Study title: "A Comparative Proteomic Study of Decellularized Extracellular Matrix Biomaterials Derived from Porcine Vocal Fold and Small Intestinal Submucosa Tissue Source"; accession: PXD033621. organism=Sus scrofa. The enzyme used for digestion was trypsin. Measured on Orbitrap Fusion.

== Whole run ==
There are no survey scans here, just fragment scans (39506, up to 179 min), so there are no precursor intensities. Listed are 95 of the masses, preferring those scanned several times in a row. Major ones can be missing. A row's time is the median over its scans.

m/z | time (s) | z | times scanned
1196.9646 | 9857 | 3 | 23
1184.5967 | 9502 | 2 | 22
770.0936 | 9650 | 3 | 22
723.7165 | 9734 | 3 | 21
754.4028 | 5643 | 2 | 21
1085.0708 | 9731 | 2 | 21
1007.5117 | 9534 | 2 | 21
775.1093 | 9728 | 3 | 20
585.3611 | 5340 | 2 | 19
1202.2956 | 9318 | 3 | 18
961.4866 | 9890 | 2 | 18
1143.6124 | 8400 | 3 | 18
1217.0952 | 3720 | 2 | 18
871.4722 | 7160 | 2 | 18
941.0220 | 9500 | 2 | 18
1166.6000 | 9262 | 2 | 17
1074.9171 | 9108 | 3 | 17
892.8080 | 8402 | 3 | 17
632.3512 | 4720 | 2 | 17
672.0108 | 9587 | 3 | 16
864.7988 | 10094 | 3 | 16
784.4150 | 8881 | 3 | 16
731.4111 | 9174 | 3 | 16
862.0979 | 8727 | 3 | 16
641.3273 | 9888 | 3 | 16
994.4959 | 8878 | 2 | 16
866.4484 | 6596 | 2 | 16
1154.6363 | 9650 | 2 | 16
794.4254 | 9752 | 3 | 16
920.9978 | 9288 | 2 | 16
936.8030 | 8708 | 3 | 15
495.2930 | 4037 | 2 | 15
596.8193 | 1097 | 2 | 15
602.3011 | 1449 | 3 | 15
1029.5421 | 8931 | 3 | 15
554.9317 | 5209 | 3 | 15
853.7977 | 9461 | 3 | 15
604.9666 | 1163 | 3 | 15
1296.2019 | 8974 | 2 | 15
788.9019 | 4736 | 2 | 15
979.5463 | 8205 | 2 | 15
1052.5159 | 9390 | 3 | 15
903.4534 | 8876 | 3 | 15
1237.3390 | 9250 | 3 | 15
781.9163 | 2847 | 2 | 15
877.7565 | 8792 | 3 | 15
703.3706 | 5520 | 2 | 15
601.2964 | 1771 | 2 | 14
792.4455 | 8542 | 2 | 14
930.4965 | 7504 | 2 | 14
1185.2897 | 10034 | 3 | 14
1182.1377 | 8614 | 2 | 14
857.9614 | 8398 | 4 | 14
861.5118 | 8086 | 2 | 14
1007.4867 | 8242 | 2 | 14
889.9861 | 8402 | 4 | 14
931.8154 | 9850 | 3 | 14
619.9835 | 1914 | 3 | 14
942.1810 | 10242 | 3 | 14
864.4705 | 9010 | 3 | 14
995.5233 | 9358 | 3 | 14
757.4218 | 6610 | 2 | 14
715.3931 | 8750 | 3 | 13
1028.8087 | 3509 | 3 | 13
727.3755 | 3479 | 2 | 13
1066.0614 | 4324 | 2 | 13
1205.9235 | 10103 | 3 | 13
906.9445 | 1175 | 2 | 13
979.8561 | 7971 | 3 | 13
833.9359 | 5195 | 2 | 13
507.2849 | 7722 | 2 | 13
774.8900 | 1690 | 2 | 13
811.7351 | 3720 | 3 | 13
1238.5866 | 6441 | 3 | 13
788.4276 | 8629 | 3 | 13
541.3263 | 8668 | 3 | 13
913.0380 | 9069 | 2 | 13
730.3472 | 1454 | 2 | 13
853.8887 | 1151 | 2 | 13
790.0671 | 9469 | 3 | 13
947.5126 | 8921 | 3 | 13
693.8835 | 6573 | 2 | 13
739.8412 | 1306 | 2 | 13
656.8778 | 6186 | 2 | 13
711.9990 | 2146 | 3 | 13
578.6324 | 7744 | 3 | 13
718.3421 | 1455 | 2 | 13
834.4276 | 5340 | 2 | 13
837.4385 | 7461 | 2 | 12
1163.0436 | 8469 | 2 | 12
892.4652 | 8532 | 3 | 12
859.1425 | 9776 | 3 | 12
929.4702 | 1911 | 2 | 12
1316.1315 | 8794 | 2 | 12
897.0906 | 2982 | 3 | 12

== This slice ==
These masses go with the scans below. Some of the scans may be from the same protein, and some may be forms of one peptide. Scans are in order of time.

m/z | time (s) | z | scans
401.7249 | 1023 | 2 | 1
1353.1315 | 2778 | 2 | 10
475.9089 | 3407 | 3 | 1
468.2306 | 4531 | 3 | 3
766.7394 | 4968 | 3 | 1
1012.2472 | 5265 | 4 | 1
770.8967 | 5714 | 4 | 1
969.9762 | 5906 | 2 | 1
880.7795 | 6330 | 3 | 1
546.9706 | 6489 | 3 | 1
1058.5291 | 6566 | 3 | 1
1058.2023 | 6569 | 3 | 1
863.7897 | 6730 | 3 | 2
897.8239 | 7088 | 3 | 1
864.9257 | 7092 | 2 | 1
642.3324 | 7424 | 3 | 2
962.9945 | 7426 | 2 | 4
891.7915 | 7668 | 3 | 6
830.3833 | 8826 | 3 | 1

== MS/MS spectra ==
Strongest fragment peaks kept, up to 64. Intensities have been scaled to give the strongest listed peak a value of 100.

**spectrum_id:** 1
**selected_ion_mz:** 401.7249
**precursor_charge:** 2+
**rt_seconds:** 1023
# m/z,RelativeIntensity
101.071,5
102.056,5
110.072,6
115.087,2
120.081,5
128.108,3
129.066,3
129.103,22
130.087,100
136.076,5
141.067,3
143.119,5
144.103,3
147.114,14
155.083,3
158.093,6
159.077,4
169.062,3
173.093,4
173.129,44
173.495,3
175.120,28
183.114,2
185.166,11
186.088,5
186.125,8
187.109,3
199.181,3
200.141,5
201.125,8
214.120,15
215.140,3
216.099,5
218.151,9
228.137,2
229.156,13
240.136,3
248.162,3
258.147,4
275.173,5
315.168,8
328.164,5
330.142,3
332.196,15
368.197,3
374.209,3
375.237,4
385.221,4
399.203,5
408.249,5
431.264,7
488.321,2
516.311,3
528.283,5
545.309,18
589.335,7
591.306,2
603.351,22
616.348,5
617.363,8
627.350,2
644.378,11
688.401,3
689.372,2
Ions assigned:
| m/z | ion |
|---|---|
| 147.11 | y1 +K |
| 275.17 | y3 +AG |
| 332.20 | y4 +G |
| 545.31 | y6 +VN |
| 616.35 | y7 +A |
| 187.11 | b2 +VS |
| 258.15 | b3 +A |
| 528.28 | b6 +VNG |
| 129.10 | y1-H2O |
| 130.09 | y1-NH3 |
| 186.13 | y2-H2O |
| 315.17 | y4-NH3 |
| 240.14 | b3-H2O |
| 186.09 | internal GAG |
Proposed sequence: VSAVNGAGK, 55% or anything else, 45%

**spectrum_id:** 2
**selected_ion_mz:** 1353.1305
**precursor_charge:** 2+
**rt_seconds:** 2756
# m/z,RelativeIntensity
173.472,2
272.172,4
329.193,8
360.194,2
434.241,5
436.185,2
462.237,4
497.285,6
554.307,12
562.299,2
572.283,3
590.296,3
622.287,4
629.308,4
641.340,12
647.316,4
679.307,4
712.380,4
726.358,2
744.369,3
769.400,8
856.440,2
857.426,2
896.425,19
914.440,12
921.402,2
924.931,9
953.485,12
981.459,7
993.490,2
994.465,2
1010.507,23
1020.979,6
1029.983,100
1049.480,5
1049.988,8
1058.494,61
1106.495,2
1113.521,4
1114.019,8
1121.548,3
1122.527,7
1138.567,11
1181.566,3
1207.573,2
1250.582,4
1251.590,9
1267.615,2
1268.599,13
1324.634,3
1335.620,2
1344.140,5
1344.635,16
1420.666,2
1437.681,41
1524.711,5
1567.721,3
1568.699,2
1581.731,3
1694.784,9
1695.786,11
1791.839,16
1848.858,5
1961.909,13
Ions assigned: nothing assigned
Proposed sequence: no confident match

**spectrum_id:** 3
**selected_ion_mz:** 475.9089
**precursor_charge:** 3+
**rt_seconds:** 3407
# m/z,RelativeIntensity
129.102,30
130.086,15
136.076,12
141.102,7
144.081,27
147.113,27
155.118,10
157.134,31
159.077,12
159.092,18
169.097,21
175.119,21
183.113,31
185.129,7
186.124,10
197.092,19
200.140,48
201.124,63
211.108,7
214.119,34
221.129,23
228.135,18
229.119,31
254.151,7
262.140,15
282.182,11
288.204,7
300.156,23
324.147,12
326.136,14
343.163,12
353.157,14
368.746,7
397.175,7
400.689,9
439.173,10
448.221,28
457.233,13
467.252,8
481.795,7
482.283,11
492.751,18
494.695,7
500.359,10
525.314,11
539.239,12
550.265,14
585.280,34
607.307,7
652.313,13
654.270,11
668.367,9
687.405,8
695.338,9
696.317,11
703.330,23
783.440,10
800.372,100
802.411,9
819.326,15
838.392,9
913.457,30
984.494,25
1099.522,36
Ions assigned:
| m/z | ion |
|---|---|
| 147.11 | y1 +K |
| 262.14 | y2 +D |
| 448.22 | y3 +W |
| 585.28 | y4 +H |
| 800.37 | y6 +SQ |
| 400.69 | y6++ |
| 913.46 | y7 +L |
| 457.23 | y7++ |
| 984.49 | y8 +A |
| 492.75 | y8++ |
| 1099.52 | y9 +D |
| 550.27 | y9++ |
| 214.12 | b2 +VN |
| 129.10 | y1-H2O |
| 130.09 | y1-NH3 |
| 696.32 | y5-NH3 |
| 197.09 | b2-NH3 |
| 186.12 | a2 |
| 300.16 | internal LDA |
| 343.16 | internal NLD |
| 353.16 | internal SQH |
| 439.17 | internal HWD |
| 539.24 | internal SQHW |
| 159.09 | imm. W |
Proposed sequence: VNLDALSQHWDK, 99%

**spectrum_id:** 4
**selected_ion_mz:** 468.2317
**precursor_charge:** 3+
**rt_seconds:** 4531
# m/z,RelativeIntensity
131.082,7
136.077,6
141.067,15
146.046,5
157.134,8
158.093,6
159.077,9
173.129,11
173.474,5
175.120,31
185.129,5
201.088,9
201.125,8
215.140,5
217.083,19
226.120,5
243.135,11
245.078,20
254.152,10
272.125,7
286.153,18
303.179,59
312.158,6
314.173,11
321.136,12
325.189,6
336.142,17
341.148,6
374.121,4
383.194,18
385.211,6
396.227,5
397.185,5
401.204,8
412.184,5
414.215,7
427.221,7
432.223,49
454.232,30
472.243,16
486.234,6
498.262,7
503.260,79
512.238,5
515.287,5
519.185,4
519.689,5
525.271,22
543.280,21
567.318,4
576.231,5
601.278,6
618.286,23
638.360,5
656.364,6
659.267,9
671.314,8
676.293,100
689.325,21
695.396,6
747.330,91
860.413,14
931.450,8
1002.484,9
Ions assigned: nothing assigned
Proposed sequence: unknown

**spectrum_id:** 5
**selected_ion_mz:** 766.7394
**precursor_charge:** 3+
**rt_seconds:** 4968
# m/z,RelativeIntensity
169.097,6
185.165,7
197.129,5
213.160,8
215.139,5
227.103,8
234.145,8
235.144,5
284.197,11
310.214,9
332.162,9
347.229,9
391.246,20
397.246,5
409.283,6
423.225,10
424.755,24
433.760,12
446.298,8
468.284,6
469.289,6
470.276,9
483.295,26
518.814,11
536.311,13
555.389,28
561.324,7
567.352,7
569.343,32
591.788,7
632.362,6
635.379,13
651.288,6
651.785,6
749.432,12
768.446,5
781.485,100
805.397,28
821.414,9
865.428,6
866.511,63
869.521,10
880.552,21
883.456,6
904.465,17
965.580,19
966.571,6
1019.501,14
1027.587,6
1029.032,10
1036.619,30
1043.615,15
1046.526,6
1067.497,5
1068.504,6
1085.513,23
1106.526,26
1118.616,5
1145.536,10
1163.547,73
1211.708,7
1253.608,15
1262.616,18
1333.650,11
Ions assigned:
| m/z | ion |
|---|---|
| 555.39 | y5 |
| 781.49 | y7 +PE |
| 391.25 | y7++ |
| 880.55 | y8 +V |
| 1043.62 | y9 +Y |
| 1211.71 | y11 +PA |
| 213.16 | b2 +VL |
| 284.20 | b3 +A |
| 883.46 | b9 |
| 1085.51 | b11 +SD |
| 1253.61 | b13 +PA |
| 1067.50 | b11-H2O |
| 185.17 | a2 |
| 310.21 | internal PVL |
| 332.16 | internal PAY |
| 409.28 | internal PVLV |
| 423.23 | internal VPEP |
| 536.31 | internal PEPVL |
| 635.38 | internal PEPVLV |
| 1068.50 | b11-H2O isotope |
Proposed sequence: VLAVNEAGESDPAYVPEPVLVK via the M+2 peak, 90%

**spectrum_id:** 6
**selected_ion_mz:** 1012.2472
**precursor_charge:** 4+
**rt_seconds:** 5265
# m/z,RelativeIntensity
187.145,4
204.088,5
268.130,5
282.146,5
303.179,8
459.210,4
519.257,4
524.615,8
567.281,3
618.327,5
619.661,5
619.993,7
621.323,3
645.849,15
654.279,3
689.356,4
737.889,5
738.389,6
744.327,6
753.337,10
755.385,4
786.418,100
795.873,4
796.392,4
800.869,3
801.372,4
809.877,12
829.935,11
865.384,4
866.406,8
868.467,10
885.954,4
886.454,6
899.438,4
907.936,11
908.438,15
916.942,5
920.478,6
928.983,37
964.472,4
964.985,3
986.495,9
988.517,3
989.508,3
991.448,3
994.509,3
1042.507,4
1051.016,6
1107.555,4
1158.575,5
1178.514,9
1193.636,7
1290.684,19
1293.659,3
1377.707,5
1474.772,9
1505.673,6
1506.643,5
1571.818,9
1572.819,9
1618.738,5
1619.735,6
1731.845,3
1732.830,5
Ions assigned:
| m/z | ion |
|---|---|
| 303.18 | y3 +AGR |
| 519.26 | y5 +TD |
| 618.33 | y6 +V |
| 755.39 | y7 +H |
| 868.47 | y8 +L |
| 1193.64 | y11 +PLD |
| 1290.68 | y12 +P |
| 645.85 | y12++ |
| 1377.71 | y13 +S |
| 689.36 | y13++ |
| 1474.77 | y14 +P |
| 737.89 | y14++ |
| 1571.82 | y15 +P |
| 786.42 | y15++ |
| 524.62 | y15+++ |
| 829.94 | y16++ +S |
| 928.98 | y18++ +PT |
| 619.66 | y18+++ |
| 986.50 | y19++ +D |
| 1051.02 | y20++ +E |
| 1107.56 | y21++ +I |
| 865.38 | b9 |
| 1178.51 | b12 +PSE |
| 1505.67 | b15 +PTE |
| 753.34 | b15++ |
| 1618.74 | b16 +I |
| 809.88 | b16++ |
| 1731.85 | b17 +L |
| 866.41 | b17++ |
| 916.94 | b18++ +T |
| 920.48 | y18-NH3++ |
| 1042.51 | y20-NH3++ |
| 654.28 | b7-NH3 |
| 744.33 | b15-H2O++ |
| 800.87 | b16-H2O++ |
| 801.37 | b16-NH3++ |
| 907.94 | b18-H2O++ |
| 908.44 | b18-NH3++ |
| 964.47 | b19-H2O++ |
| 964.99 | b19-NH3++ |
| 282.15 | internal SPP |
| 459.21 | internal TIED |
| 567.28 | internal PTSPPS |
| 619.99 | y18+++ isotope |
| 738.39 | y14++ isotope |
| 1572.82 | y15 isotope |
| 1619.74 | b16 isotope |
Proposed sequence: AENEAGVGHPSEPTEILTIEDPTSPPSPPLDLHVTDAGR, 99%

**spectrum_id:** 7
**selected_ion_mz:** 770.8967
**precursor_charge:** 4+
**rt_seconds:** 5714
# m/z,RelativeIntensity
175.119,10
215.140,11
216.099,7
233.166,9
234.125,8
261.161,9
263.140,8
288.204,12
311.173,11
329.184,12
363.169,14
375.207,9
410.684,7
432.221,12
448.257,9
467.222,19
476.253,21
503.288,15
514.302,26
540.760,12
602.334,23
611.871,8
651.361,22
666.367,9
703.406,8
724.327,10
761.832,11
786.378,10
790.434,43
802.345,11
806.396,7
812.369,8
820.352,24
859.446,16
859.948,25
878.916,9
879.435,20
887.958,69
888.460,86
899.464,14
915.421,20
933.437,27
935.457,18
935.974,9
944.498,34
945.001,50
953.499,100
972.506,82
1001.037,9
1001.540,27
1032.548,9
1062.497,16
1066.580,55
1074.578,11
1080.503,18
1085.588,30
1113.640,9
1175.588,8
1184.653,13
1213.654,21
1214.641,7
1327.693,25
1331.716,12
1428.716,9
Ions assigned:
| m/z | ion |
|---|---|
| 175.12 | y1 +R |
| 288.20 | y2 +I |
| 514.30 | y4 +PE |
| 651.36 | y5 +H |
| 972.51 | y8 +PSH |
| 1085.59 | y9 +L |
| 1184.65 | y10 +V |
| 1331.72 | y11 +F |
| 666.37 | y11++ |
| 859.45 | y15++ |
| 887.96 | y16++ +G |
| 944.50 | y17++ +I |
| 1001.04 | y18++ +L |
| 1074.58 | y19++ +F |
| 820.35 | b8 |
| 933.44 | b9 +L |
| 1080.50 | b10 +F |
| 879.44 | y16-NH3++ |
| 935.97 | y17-NH3++ |
| 802.35 | b8-H2O |
| 915.42 | b9-H2O |
| 1062.50 | b10-H2O |
| 1175.59 | b11-H2O |
| 363.17 | internal SQF |
| 859.95 | y15++ isotope |
| 888.46 | y16++ isotope |
| 945.00 | y17++ isotope |
Proposed sequence: QESYSGPALFLIGGNSQFVLPSHHPEIR, 99%

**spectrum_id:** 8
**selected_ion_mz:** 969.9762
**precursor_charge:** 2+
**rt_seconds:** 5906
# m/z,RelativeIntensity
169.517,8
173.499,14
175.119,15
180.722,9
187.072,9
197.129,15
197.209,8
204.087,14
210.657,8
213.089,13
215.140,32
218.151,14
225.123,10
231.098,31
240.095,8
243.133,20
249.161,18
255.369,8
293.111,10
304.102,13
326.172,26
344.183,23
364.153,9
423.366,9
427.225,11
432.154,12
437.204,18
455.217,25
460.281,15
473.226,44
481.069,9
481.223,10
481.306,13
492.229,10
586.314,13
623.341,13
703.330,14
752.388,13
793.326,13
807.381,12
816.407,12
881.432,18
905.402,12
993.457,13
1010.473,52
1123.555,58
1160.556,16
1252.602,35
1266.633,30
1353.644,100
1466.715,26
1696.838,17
Ions assigned:
| m/z | ion |
|---|---|
| 218.15 | y2 +AK |
| 460.28 | y4 +EI |
| 623.34 | y5 +Y |
| 752.39 | y6 +E |
| 881.43 | y7 +E |
| 1010.47 | y8 +E |
| 1123.56 | y9 +I |
| 1252.60 | y10 +E |
| 1353.64 | y11 +T |
| 1466.72 | y12 +I |
| 1696.84 | y14 +TE |
| 243.13 | b2 +EI |
| 344.18 | b3 +T |
| 473.23 | b4 +E |
| 586.31 | b5 +I |
| 816.41 | b7 +TE |
| 993.46 | y8-NH3 |
| 225.12 | b2-H2O |
| 326.17 | b3-H2O |
| 455.22 | b4-H2O |
| 215.14 | a2 |
| 213.09 | internal TE-H2O |
| 231.10 | internal TE |
Proposed sequence: EITEITEIEEEYEIAK, 99%

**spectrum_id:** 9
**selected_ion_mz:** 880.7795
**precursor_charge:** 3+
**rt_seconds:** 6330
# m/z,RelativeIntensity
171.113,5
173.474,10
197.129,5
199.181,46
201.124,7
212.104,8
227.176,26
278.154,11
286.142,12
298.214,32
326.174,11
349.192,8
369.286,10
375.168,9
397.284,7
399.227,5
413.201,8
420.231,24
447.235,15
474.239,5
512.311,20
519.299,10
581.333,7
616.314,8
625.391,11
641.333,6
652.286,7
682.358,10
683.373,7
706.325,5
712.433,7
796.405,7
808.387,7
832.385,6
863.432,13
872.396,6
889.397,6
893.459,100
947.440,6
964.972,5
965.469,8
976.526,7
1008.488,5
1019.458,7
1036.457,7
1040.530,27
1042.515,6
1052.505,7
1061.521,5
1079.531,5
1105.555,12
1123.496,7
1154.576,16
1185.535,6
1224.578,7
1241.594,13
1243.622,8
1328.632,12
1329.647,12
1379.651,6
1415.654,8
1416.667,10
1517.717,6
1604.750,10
Ions assigned:
| m/z | ion |
|---|---|
| 278.15 | y2 +MK |
| 349.19 | y3 +A |
| 420.23 | y4 +A |
| 519.30 | y5 +V |
| 682.36 | y6 +Y |
| 796.41 | y7 +N |
| 893.46 | y8 +P |
| 447.24 | y8++ |
| 1040.53 | y9 +F |
| 1154.58 | y10 +N |
| 1241.59 | y11 +S |
| 1328.63 | y12 +S |
| 1415.65 | y13 +S |
| 964.97 | y18++ |
| 1008.49 | y19++ +S |
| 227.18 | b2 +LI |
| 298.21 | b3 +A |
| 397.28 | b4 +V |
| 512.31 | b5 +D |
| 625.39 | b6 +I |
| 712.43 | b7 +S |
| 1224.58 | y11-NH3 |
| 199.18 | a2 |
| 369.29 | a4 |
| 171.11 | internal AV |
| 197.13 | internal PV |
| 201.12 | internal IS |
| 212.10 | internal PN |
| 286.14 | internal AVD |
| 326.17 | internal PVE |
| 375.17 | internal PNY |
| 399.23 | internal IAVD |
| 474.24 | internal PNYV |
| 616.31 | internal PNYVAA |
| 965.47 | y18++ isotope |
| 1416.67 | y13 isotope |
Proposed sequence: LIAVDISPVESTSSSNFPNYVAAMK, 99%

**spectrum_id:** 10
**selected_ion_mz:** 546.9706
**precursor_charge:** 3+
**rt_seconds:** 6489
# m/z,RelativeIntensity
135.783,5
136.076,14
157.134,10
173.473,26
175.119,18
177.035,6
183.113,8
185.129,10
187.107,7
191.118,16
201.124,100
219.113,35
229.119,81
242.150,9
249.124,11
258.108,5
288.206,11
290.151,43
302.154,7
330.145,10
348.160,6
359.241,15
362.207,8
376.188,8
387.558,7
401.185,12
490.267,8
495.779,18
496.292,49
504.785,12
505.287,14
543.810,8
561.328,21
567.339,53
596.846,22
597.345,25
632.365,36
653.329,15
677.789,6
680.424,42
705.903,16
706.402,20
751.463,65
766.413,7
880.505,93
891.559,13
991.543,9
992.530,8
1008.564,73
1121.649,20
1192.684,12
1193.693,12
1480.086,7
Ions assigned:
| m/z | ion |
|---|---|
| 175.12 | y1 +R |
| 288.21 | y2 +L |
| 359.24 | y3 +A |
| 567.34 | y5 +AH |
| 680.42 | y6 +L |
| 751.46 | y7 +A |
| 880.51 | y8 +E |
| 1008.56 | y9 +Q |
| 504.79 | y9++ |
| 1121.65 | y10 +L |
| 561.33 | y10++ |
| 1192.68 | y11 +A |
| 596.85 | y11++ |
| 632.37 | y12++ +A |
| 705.90 | y13++ +F |
| 229.12 | b2 +VE |
| 376.19 | b3 +F |
| 991.54 | y9-NH3 |
| 495.78 | y9-H2O++ |
| 201.12 | a2 |
| 157.13 | internal AL-CO |
| 185.13 | internal AL |
| 191.12 | internal FA-CO |
| 219.11 | internal FA |
| 242.15 | internal LQ |
| 258.11 | internal QE |
| 290.15 | internal FAA |
| 505.29 | y9++ isotope |
| 597.35 | y11++ isotope |
| 706.40 | y13++ isotope |
| 1193.69 | y11 isotope |
Proposed sequence: VEFAALQEALAHALR, 99%

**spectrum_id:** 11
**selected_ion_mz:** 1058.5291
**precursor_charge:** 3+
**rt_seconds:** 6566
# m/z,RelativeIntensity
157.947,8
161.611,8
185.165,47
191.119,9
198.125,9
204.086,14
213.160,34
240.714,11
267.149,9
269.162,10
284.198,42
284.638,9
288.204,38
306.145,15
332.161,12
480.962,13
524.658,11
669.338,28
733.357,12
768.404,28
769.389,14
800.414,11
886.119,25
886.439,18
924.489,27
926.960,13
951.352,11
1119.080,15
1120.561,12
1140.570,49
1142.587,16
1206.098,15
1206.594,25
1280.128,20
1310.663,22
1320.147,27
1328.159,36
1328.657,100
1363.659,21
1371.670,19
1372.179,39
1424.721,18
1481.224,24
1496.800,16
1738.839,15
Ions assigned:
| m/z | ion |
|---|---|
| 288.20 | y2 +LR |
| 669.34 | y5 +HED |
| 768.40 | y6 +V |
| 924.49 | y8 +GV |
| 1140.57 | y10 +SE |
| 1424.72 | y13 +NAV |
| 926.96 | y17++ |
| 1206.59 | y23++ |
| 1280.13 | y24++ +F |
| 1328.66 | y25++ +P |
| 1372.18 | y26++ +S |
| 1481.22 | y28++ +AF |
| 213.16 | b2 +LV |
| 284.20 | b3 +A |
| 1320.15 | y25-NH3++ |
| 1363.66 | y26-NH3++ |
| 185.17 | a2 |
| 306.15 | internal AFS |
| 332.16 | internal FSP |
Proposed sequence: LVAFSPFSSSQVALEN[Deamidated]ANAVSEGVVHEDLR, 55% or LVAFSPFSSSQ[Deamidated]VALENANAVSEGVVHEDLR, 15% or LVAFSPFSSSQVALENAN[Deamidated]AVSEGVVHEDLR, 5% or anything else, 25%

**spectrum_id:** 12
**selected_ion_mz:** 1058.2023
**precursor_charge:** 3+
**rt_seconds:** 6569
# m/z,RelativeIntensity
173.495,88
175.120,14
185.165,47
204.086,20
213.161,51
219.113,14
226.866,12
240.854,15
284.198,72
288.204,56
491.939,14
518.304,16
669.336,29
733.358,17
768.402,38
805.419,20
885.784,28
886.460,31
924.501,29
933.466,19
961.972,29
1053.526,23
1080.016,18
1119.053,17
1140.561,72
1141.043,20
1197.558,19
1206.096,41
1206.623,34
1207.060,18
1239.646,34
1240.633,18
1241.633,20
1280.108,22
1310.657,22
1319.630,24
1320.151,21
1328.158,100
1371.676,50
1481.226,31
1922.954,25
Ions assigned:
| m/z | ion |
|---|---|
| 175.12 | y1 +R |
| 288.20 | y2 +L |
| 669.34 | y5 +HED |
| 768.40 | y6 +V |
| 924.50 | y8 +GV |
| 1053.53 | y9 +E |
| 1140.56 | y10 +S |
| 1239.65 | y11 +V |
| 1310.66 | y12 +A |
| 1922.95 | y18 |
| 961.97 | y18++ |
| 1119.05 | y21++ +SQV |
| 1206.10 | y23++ +SS |
| 1328.16 | y25++ +PF |
| 1371.68 | y26++ +S |
| 213.16 | b2 +LV |
| 284.20 | b3 +A |
| 518.30 | b5 +FS |
| 1197.56 | y23-NH3++ |
| 1319.63 | y25-NH3++ |
| 185.17 | a2 |
| 219.11 | internal AF |
Proposed sequence: LVAFSPFSSSQVALENANAVSEGVVHEDLR, 99%

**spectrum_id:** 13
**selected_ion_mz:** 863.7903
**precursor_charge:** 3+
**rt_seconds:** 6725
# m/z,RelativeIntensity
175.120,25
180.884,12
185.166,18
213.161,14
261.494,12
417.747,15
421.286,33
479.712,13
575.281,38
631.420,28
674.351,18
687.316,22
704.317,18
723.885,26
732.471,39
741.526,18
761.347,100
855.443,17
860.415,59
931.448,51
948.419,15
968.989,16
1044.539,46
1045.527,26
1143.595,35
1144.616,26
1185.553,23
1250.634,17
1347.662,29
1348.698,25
Ions assigned:
| m/z | ion |
|---|---|
| 175.12 | y1 +R |
| 575.28 | y5 |
| 704.32 | y6 +E |
| 761.35 | y7 +G |
| 860.42 | y8 +V |
| 931.45 | y9 +A |
| 1044.54 | y10 +I |
| 1143.60 | y11 +V |
| 421.29 | b4 |
| 631.42 | b6 +PI |
| 732.47 | b7 +T |
| 1144.62 | b11-H2O |
| 185.17 | internal VI-CO |
| 213.16 | internal VI |
Proposed sequence: LPPLPITPGM[Oxidation]EGAGVVIAVGEGVEDR, 90%

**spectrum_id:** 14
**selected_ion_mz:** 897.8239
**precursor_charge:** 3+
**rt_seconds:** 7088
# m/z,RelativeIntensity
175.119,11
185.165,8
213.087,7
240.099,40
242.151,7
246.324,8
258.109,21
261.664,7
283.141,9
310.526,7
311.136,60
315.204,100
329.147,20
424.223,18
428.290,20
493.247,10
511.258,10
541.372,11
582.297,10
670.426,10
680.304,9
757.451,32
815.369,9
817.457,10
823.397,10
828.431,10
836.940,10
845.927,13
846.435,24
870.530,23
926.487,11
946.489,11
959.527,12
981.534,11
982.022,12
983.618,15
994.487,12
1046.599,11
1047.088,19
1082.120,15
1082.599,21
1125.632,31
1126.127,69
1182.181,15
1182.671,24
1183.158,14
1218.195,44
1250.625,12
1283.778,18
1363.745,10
Ions assigned:
| m/z | ion |
|---|---|
| 315.20 | y3 +PAK |
| 428.29 | y4 +L |
| 541.37 | y5 +L |
| 670.43 | y6 +E |
| 757.45 | y7 +S |
| 870.53 | y8 +L |
| 983.62 | y9 +L |
| 1283.78 | y12 +TQA |
| 1046.60 | y19++ |
| 1082.12 | y20++ +A |
| 1125.63 | y21++ +S |
| 1182.18 | y22++ +L |
| 258.11 | b2 +EQ |
| 329.15 | b3 +A |
| 981.53 | y18-NH3++ |
| 240.10 | b2-H2O |
| 311.14 | b3-H2O |
| 424.22 | b4-H2O |
| 511.26 | b5-H2O |
| 582.30 | b6-H2O |
| 845.93 | b16-H2O++ |
| 846.44 | b16-NH3++ |
| 242.15 | internal LQ |
| 1126.13 | y21++ isotope |
Proposed sequence: EQALSALQLEHTSTQALLSELLPAK, 99%

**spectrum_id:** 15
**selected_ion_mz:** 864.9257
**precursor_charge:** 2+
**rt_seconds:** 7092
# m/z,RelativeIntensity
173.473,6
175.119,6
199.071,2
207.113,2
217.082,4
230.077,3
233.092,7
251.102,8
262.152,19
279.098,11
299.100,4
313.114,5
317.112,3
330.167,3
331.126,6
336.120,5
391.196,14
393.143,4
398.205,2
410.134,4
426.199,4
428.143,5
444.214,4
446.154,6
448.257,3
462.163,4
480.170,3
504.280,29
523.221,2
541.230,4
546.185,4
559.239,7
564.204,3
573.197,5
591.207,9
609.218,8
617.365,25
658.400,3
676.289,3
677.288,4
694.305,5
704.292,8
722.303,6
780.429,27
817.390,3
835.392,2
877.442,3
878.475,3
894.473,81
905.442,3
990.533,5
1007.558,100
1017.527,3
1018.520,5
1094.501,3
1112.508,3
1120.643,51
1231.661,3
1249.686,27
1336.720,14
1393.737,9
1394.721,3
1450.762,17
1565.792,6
Ions assigned:
| m/z | ion |
|---|---|
| 175.12 | y1 +R |
| 262.15 | y2 +S |
| 391.20 | y3 +E |
| 504.28 | y4 +L |
| 617.37 | y5 +I |
| 780.43 | y6 +Y |
| 894.47 | y7 +N |
| 1007.56 | y8 +I |
| 1120.64 | y9 +I |
| 1249.69 | y10 +E |
| 1336.72 | y11 +S |
| 1393.74 | y12 +G |
| 1450.76 | y13 +G |
| 1565.79 | y14 +D |
| 279.10 | b2 +YD |
| 336.12 | b3 +G |
| 393.14 | b4 +G |
| 480.17 | b5 +S |
| 609.22 | b6 +E |
| 722.30 | b7 +I |
| 835.39 | b8 +I |
| 877.44 | y7-NH3 |
| 990.53 | y8-NH3 |
| 462.16 | b5-H2O |
| 591.21 | b6-H2O |
| 704.29 | b7-H2O |
| 251.10 | a2 |
| 694.31 | a7 |
| 199.07 | internal SE-H2O |
| 217.08 | internal SE |
| 230.08 | internal DGG |
| 317.11 | internal DGGS |
| 330.17 | internal SEI |
| 331.13 | internal GGSE |
Proposed sequence: YDGGSEIINYILESR, 99%

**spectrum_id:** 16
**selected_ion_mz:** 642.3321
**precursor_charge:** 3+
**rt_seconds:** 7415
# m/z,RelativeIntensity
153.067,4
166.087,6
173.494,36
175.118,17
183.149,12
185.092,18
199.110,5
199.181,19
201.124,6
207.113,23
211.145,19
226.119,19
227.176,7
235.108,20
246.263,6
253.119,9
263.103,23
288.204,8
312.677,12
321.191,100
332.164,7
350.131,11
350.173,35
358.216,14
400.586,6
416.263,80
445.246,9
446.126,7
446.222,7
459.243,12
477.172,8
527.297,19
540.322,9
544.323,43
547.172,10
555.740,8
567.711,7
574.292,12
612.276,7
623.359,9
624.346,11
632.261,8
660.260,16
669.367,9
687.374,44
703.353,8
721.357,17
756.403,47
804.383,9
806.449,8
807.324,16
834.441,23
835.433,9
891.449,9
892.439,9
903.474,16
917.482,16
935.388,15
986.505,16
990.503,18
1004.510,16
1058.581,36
Ions assigned:
| m/z | ion |
|---|---|
| 175.12 | y1 +R |
| 288.20 | y2 +L |
| 416.26 | y4 +GA |
| 544.32 | y5 +Q |
| 321.19 | y6++ +P |
| 756.40 | y7 +D |
| 903.47 | y8 +F |
| 990.50 | y9 +S |
| 211.15 | b2 +LP |
| 687.37 | b6 |
| 834.44 | b7 +F |
| 527.30 | y5-NH3 |
| 624.35 | y6-NH3 |
| 312.68 | y6-NH3++ |
| 540.32 | b5-H2O |
| 669.37 | b6-H2O |
| 917.48 | b8-H2O |
| 1004.51 | b9-H2O |
| 183.15 | a2 |
| 806.45 | a7 |
| 207.11 | internal FS-CO |
| 226.12 | internal PQ |
| 235.11 | internal FS |
| 263.10 | internal FD |
| 358.22 | internal PLF |
| 445.25 | internal PLFS |
| 574.29 | internal PLFSE |
| 721.36 | internal PLFSEF |
Proposed sequence: LPLFSEFTSFDPQGALR, 99%

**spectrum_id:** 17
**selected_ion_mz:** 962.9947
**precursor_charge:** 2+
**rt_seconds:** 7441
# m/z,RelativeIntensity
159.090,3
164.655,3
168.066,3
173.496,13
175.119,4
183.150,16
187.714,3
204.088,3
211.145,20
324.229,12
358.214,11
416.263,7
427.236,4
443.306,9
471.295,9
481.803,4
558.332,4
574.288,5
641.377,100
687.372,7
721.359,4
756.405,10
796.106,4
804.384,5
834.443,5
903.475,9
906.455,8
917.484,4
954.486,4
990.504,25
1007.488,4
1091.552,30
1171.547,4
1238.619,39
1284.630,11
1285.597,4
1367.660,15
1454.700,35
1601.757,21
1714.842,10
Same neutral mass as scan 16, at another charge and at about the same time. Shared peaks include that scan's b2, b6, b7, y1, y4, y7, y8 and y9.
Ions assigned:
| m/z | ion |
|---|---|
| 175.12 | y1 +R |
| 416.26 | y4 +GAL |
| 641.38 | y6 +PQ |
| 756.41 | y7 +D |
| 903.48 | y8 +F |
| 990.50 | y9 +S |
| 1091.55 | y10 +T |
| 1238.62 | y11 +F |
| 1367.66 | y12 +E |
| 1454.70 | y13 +S |
| 1601.76 | y14 +F |
| 1714.84 | y15 +L |
| 906.46 | y16++ +P |
| 211.15 | b2 +LP |
| 324.23 | b3 +L |
| 471.30 | b4 +F |
| 558.33 | b5 +S |
| 687.37 | b6 +E |
| 834.44 | b7 +F |
| 1284.63 | b11 |
| 917.48 | b8-H2O |
| 183.15 | a2 |
| 443.31 | a4 |
| 954.49 | prec-NH3++ |
| 358.21 | internal PLF |
| 574.29 | internal PLFSE |
| 721.36 | internal PLFSEF |
Proposed sequence: LPLFSEFTSFDPQGALR, 99%

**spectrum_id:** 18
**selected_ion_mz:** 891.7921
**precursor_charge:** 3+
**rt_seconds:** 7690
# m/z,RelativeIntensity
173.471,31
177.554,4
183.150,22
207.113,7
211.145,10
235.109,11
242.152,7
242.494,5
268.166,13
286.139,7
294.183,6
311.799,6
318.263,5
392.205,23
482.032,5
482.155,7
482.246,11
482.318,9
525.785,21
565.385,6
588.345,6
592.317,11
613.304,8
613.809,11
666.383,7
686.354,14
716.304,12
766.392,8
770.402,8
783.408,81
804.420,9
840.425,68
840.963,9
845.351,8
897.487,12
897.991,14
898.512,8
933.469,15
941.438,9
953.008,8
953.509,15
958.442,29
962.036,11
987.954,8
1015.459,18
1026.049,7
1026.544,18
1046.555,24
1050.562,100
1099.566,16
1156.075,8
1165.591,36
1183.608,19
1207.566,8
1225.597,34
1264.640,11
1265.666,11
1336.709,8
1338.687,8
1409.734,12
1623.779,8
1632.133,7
Ions assigned:
| m/z | ion |
|---|---|
| 686.35 | y6 |
| 783.41 | y7 +P |
| 392.21 | y7++ |
| 840.43 | y8 +G |
| 953.51 | y9 +L |
| 1050.56 | y10 +P |
| 525.79 | y10++ |
| 1165.59 | y11 +D |
| 1264.64 | y12 +V |
| 716.30 | b7 |
| 845.35 | b8 +E |
| 958.44 | b9 +I |
| 1015.46 | b10 +G |
| 1225.60 | b12 +PI |
| 1338.69 | b13 +L |
| 1409.73 | b14 +A |
| 183.15 | internal PI-CO |
| 211.15 | internal PI |
| 268.17 | internal IGP |
| 286.14 | internal AVD |
| 294.18 | internal PPV |
Proposed sequence: FGC[Carboxymethyl]GPPVEIGPILAVDPLGPPTSPER, 99%

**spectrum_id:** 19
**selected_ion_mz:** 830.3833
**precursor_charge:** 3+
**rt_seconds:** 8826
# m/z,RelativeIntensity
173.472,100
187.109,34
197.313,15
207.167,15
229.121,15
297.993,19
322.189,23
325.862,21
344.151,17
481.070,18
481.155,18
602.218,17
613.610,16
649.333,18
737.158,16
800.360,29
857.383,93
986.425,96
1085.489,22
Ions assigned:
| m/z | ion |
|---|---|
| 322.19 | y2 +FR |
| 800.36 | y6 |
| 857.38 | y7 +G |
| 986.43 | y8 +E |
| 1085.49 | y9 +V |
| 344.15 | b3 +DVE |
| 187.11 | a2 |
| 229.12 | internal VE |
Proposed sequence: DVEDLQFTVEDLVEGGEYEFR, 90%

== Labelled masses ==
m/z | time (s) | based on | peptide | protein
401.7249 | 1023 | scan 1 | VSAVNGAGK (uncertain) | Titin (A0A480SN35), if the peptide is right
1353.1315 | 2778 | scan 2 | no label | -
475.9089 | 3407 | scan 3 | VNLDALSQHWDK | sn-1-specific diacylglycerol lipase ABHD11 (A0A8D0ZIS6)
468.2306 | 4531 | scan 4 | no label | -
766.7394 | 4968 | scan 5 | VLAVNEAGESDPAYVPEPVLVK via the M+2 peak | Titin (A0A480SN35)
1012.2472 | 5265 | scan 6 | AENEAGVGHPSEPTEILTIEDPTSPPSPPLDLHVTDAGR | Titin (A0A480SN35)
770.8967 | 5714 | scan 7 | QESYSGPALFLIGGNSQFVLPSHHPEIR | sn-1-specific diacylglycerol lipase ABHD11 (A0A8D0ZIS6)
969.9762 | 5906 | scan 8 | EITEITEIEEEYEIAK | Titin (A0A480SN35)
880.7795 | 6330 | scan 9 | LIAVDISPVESTSSSNFPNYVAAMK | sn-1-specific diacylglycerol lipase ABHD11 (A0A8D0ZIS6)
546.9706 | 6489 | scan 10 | VEFAALQEALAHALR | Nuclear mitotic apparatus protein 1 N-terminal hook domain-containing protein (A0A4X1V3L5)
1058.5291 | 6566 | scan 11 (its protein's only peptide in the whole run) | LVAFSPFSSSQVALEN[Deamidated]ANAVSEGVVHEDLR (uncertain) | NOP56, if the peptide is right (rests on one peptide)
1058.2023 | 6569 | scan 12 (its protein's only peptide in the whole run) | LVAFSPFSSSQVALENANAVSEGVVHEDLR | NOP56 (rests on one peptide)
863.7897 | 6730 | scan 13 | LPPLPITPGM[Oxidation]EGAGVVIAVGEGVEDR | VAT1
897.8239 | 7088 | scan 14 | EQALSALQLEHTSTQALLSELLPAK | Nuclear mitotic apparatus protein 1 N-terminal hook domain-containing protein (A0A4X1V3L5)
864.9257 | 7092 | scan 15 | YDGGSEIINYILESR | Titin (A0A480SN35)
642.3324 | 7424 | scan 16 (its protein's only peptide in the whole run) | LPLFSEFTSFDPQGALR | SLA class II histocompatibility antigen, DQ haplotype C alpha chain (P15980) (rests on one peptide)
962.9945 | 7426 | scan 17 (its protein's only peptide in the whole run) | LPLFSEFTSFDPQGALR | SLA class II histocompatibility antigen, DQ haplotype C alpha chain (P15980) (rests on one peptide)
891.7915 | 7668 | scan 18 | FGC[Carboxymethyl]GPPVEIGPILAVDPLGPPTSPER | Titin (A0A480SN35)
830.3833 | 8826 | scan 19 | DVEDLQFTVEDLVEGGEYEFR | Titin (A0A480SN35)

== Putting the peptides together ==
- Scans 3, 7 and 9: 3 peptides of sn-1-specific diacylglycerol lipase ABHD11 (A0A8D0ZIS6). These scans cover residues 157-181, 230-241 and 249-276 of its 311 residues.
- Scans 5, 6, 8, 15, 18 and 19: 6 peptides of Titin (A0A480SN35). These scans cover residues 9035-9073, 10050-10075, 10845-10865, 11517-11531, 11964-11985 and 27015-27030 of its 28113 residues. Scan 1 may belong here too.
- Scans 10 and 14: 2 peptides of Nuclear mitotic apparatus protein 1 N-terminal hook domain-containing protein (A0A4X1V3L5). These scans cover residues 1011-1025 and 1319-1343 of its 2082 residues.